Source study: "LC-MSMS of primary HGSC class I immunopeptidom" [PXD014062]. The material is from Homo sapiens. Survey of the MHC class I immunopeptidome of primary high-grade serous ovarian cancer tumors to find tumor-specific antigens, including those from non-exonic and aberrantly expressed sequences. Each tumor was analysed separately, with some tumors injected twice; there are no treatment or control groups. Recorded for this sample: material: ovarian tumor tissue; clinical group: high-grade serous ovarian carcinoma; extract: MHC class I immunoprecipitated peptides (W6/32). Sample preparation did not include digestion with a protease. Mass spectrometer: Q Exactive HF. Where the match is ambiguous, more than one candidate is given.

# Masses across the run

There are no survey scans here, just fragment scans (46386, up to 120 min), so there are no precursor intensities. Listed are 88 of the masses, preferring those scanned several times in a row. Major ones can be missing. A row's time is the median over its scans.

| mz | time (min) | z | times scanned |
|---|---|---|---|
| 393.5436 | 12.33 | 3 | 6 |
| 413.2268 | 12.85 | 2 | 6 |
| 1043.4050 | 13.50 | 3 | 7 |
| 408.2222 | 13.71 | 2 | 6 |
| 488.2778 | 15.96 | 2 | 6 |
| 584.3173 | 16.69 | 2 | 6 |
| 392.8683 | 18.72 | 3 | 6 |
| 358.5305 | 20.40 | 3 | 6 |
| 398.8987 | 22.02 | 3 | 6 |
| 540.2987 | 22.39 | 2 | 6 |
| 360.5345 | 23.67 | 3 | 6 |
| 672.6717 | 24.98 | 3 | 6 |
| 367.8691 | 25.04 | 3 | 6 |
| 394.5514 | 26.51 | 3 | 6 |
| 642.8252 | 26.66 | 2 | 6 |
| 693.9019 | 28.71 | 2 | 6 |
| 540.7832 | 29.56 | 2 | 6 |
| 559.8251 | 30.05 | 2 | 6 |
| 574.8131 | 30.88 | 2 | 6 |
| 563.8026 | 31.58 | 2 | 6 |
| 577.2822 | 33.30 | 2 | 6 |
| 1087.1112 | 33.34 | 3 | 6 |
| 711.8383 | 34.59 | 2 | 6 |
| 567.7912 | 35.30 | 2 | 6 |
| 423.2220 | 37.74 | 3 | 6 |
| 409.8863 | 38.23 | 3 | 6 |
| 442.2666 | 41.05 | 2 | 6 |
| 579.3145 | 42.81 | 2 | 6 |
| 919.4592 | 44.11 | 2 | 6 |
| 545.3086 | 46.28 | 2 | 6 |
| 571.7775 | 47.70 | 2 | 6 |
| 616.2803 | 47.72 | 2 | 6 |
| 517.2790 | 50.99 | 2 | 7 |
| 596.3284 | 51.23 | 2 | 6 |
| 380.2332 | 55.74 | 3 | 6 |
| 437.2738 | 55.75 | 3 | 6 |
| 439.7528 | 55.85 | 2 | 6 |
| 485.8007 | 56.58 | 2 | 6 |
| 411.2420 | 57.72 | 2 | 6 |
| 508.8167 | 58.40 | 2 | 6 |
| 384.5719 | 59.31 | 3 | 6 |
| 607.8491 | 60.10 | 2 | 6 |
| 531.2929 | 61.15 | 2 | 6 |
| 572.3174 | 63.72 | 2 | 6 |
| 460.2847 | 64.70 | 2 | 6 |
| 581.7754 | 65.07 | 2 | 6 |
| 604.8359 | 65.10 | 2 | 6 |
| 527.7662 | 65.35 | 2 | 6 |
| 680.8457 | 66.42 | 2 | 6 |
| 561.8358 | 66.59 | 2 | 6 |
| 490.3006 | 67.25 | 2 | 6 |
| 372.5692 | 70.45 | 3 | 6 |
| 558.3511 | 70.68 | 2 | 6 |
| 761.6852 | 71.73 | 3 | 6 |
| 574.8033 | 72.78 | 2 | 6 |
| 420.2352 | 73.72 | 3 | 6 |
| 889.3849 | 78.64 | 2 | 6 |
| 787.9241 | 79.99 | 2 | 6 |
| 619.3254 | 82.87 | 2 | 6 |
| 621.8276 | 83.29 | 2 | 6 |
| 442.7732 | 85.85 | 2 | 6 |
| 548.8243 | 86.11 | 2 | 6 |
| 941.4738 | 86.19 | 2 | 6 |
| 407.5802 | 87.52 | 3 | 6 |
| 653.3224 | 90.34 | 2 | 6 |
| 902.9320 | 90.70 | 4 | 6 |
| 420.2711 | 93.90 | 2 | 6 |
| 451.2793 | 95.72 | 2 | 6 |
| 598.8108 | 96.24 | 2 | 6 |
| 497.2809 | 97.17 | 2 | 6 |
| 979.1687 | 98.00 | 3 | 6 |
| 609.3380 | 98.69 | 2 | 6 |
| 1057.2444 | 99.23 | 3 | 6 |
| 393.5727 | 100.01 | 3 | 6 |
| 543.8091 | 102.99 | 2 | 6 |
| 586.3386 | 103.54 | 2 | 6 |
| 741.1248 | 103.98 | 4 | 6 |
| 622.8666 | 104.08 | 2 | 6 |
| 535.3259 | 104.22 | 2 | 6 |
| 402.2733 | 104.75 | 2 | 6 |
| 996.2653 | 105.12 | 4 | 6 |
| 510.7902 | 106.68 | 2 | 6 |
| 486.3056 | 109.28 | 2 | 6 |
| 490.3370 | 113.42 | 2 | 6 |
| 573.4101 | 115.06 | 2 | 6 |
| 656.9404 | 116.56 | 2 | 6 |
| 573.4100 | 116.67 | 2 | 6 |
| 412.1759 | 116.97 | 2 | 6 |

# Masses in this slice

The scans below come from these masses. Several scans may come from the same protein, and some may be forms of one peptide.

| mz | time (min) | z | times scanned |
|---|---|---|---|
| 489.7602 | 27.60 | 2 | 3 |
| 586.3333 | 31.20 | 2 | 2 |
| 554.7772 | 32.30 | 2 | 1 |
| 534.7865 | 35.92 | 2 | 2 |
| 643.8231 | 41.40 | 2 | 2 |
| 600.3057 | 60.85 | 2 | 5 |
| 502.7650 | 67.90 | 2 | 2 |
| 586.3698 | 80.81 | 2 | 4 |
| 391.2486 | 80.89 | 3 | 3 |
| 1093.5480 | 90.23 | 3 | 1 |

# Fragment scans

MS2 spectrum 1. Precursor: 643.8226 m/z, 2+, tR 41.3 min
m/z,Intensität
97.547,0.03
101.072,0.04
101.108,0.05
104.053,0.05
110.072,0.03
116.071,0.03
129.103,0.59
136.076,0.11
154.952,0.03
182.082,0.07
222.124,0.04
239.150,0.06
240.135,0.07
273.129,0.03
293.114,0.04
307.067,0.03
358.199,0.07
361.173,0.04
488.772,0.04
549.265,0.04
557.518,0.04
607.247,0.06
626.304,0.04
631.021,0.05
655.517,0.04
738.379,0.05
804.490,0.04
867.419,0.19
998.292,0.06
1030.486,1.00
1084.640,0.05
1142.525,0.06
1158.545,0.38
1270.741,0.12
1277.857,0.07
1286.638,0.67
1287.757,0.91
Match: KQYESARIEY (confident, 99%)
Protein: Arfaptin-1 (ARFIP1, P53367)
Fragment assignments:
ion	m/z
imm. Q	101.072
a1	101.108
imm. Y	136.076
y1	182.082
b2-H2O	239.150
b2-NH3	240.135
y2-H2O	293.114
b4	549.265
y6	738.379
y7	867.419
y8	1030.486
y9	1158.545
prec	1286.638

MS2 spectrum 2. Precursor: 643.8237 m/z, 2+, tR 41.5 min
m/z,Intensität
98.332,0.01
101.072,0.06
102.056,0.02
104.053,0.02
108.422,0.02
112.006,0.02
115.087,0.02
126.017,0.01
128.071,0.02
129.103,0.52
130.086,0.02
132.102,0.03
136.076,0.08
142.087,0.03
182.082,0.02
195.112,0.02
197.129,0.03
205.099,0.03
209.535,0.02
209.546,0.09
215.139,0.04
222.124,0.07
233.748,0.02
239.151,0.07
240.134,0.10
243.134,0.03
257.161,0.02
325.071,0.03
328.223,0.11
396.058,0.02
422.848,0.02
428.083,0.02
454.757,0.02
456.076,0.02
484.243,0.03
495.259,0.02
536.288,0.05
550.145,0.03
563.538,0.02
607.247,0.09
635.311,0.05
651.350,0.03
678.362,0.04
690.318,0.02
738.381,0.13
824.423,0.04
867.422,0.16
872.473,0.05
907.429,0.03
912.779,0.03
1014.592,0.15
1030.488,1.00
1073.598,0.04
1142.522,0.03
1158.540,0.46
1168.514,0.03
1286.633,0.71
Same precursor as scan 1 and at about the same time. The peaks in common include scan 1's y1, y6, y7, y8 and y9.
Match: KQYESARIEY (confident, 99%)
Protein: Arfaptin-1 (ARFIP1, P53367)
Fragment assignments:
ion	m/z
imm. Q	101.072
imm. E	102.056
imm. Y	136.076
y1	182.082
internal IE-CO	215.139
b2-H2O	239.151
b2-NH3	240.134
internal IE	243.134
b2	257.161
prec-NH3²⁺	635.311
y5	651.350
b6-NH3	690.318
y6	738.381
y7	867.422
y8	1030.488
y9	1158.540
prec	1286.633

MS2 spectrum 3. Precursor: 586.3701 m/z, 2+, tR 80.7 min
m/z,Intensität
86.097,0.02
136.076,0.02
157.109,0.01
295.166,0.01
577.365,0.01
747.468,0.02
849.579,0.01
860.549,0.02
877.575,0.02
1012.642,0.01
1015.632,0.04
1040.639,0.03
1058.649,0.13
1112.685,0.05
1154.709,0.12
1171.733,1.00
Match: RPIRQILYL (probable, 90%)
Protein: Eukaryotic translation initiation factor 3 subunit K (EIF3K, Q9UBQ5)
Fragment assignments:
ion	m/z
imm. L/I	86.097
imm. Y	136.076
y2	295.166
prec-H2O²⁺	577.365
b6-NH3	747.468
a7	849.579
b7-NH3	860.549
b7	877.575
a8	1012.642
y8	1015.632
b8	1040.639
prec	1171.733

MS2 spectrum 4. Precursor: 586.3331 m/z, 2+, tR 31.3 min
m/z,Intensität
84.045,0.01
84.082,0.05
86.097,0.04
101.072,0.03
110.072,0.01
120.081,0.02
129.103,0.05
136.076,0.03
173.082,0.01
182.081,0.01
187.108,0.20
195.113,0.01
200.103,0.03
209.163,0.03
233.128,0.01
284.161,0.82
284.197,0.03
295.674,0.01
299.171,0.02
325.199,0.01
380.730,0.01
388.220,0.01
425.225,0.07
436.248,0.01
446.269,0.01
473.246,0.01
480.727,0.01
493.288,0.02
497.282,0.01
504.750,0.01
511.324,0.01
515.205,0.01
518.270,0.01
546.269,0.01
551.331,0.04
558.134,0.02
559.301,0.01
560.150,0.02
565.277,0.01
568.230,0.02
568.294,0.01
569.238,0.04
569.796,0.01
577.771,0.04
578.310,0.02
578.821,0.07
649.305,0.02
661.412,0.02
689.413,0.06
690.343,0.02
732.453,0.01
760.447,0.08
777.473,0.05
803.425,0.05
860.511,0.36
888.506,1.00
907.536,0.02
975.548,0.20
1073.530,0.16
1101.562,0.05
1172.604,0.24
Match: APRPAPVAQPPA (confident, 99%)
Protein: Coiled-coil-helix-coiled-coil-helix domain-containing protein 2 (CHCHD2, Q9Y6H1) (or a close relative)
Fragment assignments:
ion	m/z
imm. Q-NH3	84.045
imm. Q	101.072
y2	187.108
internal PP	195.113
internal AQ	200.103
y3	284.161
b6²⁺	295.674
internal VAQ	299.171
b3	325.199
b8²⁺	380.730
b9-NH3²⁺	436.248
b5	493.288
a7	661.412
b7	689.413
a8	732.453
b8	760.447
a9	860.511
b9	888.506

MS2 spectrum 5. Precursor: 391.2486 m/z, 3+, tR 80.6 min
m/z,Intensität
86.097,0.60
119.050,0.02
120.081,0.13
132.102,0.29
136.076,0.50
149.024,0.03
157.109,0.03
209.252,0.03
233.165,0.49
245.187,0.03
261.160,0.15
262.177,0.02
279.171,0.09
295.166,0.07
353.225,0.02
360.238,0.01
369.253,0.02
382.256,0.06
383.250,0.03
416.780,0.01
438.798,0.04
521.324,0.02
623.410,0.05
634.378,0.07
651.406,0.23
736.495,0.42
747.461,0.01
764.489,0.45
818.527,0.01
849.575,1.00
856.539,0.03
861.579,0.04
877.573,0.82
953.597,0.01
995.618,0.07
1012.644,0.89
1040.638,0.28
The same neutral mass as scan 3, at another charge and at about the same time. The peaks in common include that scan's b7, b8 and y2.
Match: RPIRQILYL (confident, 99%)
Protein: Eukaryotic translation initiation factor 3 subunit K (EIF3K, Q9UBQ5)
Fragment assignments:
ion	m/z
imm. L/I	86.097
y1	132.102
imm. Y	136.076
b4²⁺	262.177
y2	295.166
a5	623.410
b5-NH3	634.378
b5	651.406
a6	736.495
b6-NH3	747.461
b6	764.489
a7	849.575
b7	877.573
a8	1012.644
b8	1040.638

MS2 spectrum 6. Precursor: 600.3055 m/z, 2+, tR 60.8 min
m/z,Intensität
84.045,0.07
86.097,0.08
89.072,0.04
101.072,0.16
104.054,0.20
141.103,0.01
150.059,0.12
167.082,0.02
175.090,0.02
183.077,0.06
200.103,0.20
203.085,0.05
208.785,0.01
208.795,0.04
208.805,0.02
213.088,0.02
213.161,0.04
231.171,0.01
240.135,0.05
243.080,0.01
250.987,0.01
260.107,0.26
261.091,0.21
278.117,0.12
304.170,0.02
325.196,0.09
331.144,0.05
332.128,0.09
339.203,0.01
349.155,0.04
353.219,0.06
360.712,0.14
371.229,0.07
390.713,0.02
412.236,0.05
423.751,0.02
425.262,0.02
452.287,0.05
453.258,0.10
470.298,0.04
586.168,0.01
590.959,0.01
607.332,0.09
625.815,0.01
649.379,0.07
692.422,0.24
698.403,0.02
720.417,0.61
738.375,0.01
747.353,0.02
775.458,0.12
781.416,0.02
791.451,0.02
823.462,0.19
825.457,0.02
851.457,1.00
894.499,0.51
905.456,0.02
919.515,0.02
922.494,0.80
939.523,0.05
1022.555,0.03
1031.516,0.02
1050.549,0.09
Match: APRQPGLMAQM (confident, 99%)
Protein: Coiled-coil-helix-coiled-coil-helix domain-containing protein 2 (CHCHD2, Q9Y6H1) (or a close relative)
Fragment assignments:
ion	m/z
imm. Q-NH3	84.045
imm. L/I	86.097
imm. Q	101.072
imm. M	104.054
a2	141.103
y1	150.059
internal MA-CO	175.090
internal AQ	200.103
internal MA	203.085
y2-H2O	260.107
y2-NH3	261.091
y2	278.117
b6²⁺	304.170
b3	325.196
y3-H2O	331.144
y3-NH3	332.128
y3	349.155
b7²⁺	360.712
a4	425.262
b4	453.258
b6	607.332
internal PRQPGL	649.379
a7	692.422
b7	720.417
y7	747.353
a8	823.462
b8	851.457
a9	894.499
b9	922.494
a10	1022.555
y9	1031.516
b10	1050.549

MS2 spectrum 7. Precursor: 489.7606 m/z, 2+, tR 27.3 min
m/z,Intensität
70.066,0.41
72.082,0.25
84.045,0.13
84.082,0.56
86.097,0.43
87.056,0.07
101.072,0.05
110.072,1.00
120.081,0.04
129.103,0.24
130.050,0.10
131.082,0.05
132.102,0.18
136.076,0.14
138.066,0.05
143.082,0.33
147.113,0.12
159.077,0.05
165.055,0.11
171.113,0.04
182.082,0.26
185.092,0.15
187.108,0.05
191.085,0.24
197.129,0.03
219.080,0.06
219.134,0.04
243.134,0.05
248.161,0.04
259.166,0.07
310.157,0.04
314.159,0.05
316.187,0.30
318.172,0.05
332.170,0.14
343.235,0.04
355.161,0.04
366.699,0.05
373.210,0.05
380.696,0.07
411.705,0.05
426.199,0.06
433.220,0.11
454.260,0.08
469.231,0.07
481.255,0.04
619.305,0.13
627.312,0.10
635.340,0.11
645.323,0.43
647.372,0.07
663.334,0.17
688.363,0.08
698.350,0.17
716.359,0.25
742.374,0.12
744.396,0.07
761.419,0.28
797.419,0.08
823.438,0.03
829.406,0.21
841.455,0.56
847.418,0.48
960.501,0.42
Match: HPRGNTPSL (confident, 99%)
Protein: Zinc finger MYND domain-containing protein 15 (ZMYND15, Q9H091)
Fragment assignments:
ion	m/z
imm. P	70.066
imm. L/I	86.097
imm. N	87.056
imm. H	110.072
y1	132.102
internal PS	185.092
y2	219.134
y3	316.187
b6²⁺	332.170
b3-H2O	373.210
b7²⁺	380.696
a6	635.340
b6-H2O	645.323
b6	663.334
b7-H2O	742.374
y7	744.396
y8-H2O	823.438
b8-H2O	829.406
y8	841.455
b8	847.418

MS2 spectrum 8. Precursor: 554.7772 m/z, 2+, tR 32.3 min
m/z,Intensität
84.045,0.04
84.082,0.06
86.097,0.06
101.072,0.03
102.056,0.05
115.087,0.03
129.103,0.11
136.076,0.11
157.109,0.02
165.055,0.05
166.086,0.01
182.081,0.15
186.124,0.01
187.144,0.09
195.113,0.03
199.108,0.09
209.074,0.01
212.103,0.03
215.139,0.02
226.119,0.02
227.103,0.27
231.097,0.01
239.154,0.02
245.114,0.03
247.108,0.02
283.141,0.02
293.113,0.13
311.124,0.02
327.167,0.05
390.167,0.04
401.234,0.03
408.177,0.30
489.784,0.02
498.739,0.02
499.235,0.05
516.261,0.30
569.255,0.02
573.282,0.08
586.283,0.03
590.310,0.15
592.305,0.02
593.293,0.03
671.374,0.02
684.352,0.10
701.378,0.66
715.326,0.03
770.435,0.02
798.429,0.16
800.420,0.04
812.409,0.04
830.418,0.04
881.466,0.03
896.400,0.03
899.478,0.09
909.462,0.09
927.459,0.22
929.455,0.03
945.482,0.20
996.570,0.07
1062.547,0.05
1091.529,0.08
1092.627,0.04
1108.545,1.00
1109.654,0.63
Match: RMIDGKPEY (confident, 99%)
Protein: Mitochondrial 2-oxoglutarate/malate carrier protein (SLC25A11, Q02978)
Fragment assignments:
ion	m/z
imm. E-H2O	84.045
imm. K-NH3	84.082
imm. L/I	86.097
imm. E	102.056
imm. Y	136.076
y1	182.081
y2-H2O	293.113
y2	311.124
y3-H2O	390.167
b3	401.234
y3	408.177
b4-NH3	499.235
b4	516.261
b5	573.282
y5	593.293
b6-NH3	684.352
b6	701.378
a7	770.435
b7	798.429
b8-H2O	909.462
prec	1108.545
Likely co-fragmented peptide: TLKAEQEEY (2+, m/z 555.77): b2 215.139, b6 671.374, b7 800.420, y7 896.400, b8 929.455

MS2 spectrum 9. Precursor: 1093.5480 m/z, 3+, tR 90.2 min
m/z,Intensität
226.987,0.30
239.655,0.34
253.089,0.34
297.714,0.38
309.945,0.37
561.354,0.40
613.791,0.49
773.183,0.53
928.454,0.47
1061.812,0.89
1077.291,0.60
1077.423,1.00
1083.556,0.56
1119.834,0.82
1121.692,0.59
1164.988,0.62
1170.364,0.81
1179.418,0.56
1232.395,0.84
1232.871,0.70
Match: unassigned

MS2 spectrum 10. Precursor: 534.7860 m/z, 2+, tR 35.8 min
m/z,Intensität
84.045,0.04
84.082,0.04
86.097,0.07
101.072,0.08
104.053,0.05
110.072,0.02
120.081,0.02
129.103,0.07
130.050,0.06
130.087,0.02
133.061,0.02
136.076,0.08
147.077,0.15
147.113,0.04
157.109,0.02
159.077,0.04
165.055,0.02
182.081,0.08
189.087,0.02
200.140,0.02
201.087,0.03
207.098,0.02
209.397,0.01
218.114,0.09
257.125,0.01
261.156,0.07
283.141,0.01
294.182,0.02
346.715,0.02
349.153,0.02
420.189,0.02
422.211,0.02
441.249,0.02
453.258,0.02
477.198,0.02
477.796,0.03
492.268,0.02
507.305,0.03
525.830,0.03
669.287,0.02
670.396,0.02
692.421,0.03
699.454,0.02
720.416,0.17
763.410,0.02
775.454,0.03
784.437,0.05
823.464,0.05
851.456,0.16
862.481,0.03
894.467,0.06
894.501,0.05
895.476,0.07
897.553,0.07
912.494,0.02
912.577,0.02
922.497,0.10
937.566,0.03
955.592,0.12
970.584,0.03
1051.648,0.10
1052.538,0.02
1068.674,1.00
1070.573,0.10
Against scan 6, this peptide measures about 131.04 Da lighter. Shared peaks include that scan's b4, b7, b8 and b9. Shifted by that mass: scan 6's y2 to 147.077 (y1 here), y3 to 218.114 (y2 here).
Match: APRQPGLMAQ (probable, 90%)
Protein: Coiled-coil-helix-coiled-coil-helix domain-containing protein 2 (CHCHD2, Q9Y6H1) (or a close relative)
Fragment assignments:
ion	m/z
imm. Q-NH3	84.045
imm. L/I	86.097
imm. Q	101.072
imm. M	104.053
y1-NH3	130.050
y1	147.077
y2-NH3	201.087
y2	218.114
internal QPG	283.141
y3	349.153
b4	453.258
a7	692.421
b7	720.416
a8	823.464
b8	851.456
a9	894.501
b9	922.497

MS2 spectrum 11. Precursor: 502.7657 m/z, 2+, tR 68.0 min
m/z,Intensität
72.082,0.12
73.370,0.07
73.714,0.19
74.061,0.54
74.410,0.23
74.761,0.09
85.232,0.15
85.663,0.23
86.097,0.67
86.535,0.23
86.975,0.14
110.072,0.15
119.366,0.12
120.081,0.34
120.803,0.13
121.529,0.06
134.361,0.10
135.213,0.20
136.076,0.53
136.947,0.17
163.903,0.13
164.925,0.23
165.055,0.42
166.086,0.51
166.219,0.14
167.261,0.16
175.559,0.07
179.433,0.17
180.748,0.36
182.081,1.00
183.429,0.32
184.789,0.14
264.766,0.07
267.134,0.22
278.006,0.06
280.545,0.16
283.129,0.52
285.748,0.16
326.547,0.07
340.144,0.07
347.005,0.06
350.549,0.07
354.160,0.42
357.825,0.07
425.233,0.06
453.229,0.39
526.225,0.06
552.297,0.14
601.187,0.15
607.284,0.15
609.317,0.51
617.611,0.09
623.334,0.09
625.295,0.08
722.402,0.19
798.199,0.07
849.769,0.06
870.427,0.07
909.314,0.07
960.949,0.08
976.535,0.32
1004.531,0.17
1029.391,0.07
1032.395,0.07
Match: ICHVVGITY (confident, 99%)
Protein: Eukaryotic translation initiation factor 3 subunit K (EIF3K, Q9UBQ5)
Fragment assignments:
ion	m/z
imm. V	72.082
imm. T	74.061
imm. L/I	86.097
imm. H	110.072
imm. Y	136.076
y1	182.081
y2	283.129
internal CHV	340.144
b3	354.160
a4	425.233
b4	453.229
b5	552.297
b6	609.317
b7	722.402
prec	1004.531

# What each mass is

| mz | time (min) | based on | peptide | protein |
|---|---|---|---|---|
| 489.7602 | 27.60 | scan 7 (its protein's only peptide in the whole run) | HPRGNTPSL | ZMYND15 (rests on one peptide) |
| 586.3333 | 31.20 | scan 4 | APRPAPVAQPPA | CHCHD2 (or a close relative) |
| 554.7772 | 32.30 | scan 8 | RMIDGKPEY | SLC25A11 |
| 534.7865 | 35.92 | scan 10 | APRQPGLMAQ | CHCHD2 (or a close relative) |
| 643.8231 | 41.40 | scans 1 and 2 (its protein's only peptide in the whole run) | KQYESARIEY | ARFIP1 (rests on one peptide) |
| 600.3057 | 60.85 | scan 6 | APRQPGLMAQM | CHCHD2 (or a close relative) |
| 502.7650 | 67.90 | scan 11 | ICHVVGITY | EIF3K |
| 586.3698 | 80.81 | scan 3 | RPIRQILYL | EIF3K |
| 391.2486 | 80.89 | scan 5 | RPIRQILYL | EIF3K |
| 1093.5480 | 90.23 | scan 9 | unlabelled | - |

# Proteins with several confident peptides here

- Scans 3, 5 and 11: 2 peptides of Eukaryotic translation initiation factor 3 subunit K (EIF3K, Q9UBQ5). These scans cover residues 97-105 and 142-150 of its 218 residues.
- Scans 4, 6 and 10: 3 peptides of Coiled-coil-helix-coiled-coil-helix domain-containing protein 2 (CHCHD2, Q9Y6H1). These scans cover residues 25-36 and 49-59 of its 151 residues. Each could also come from a close relative.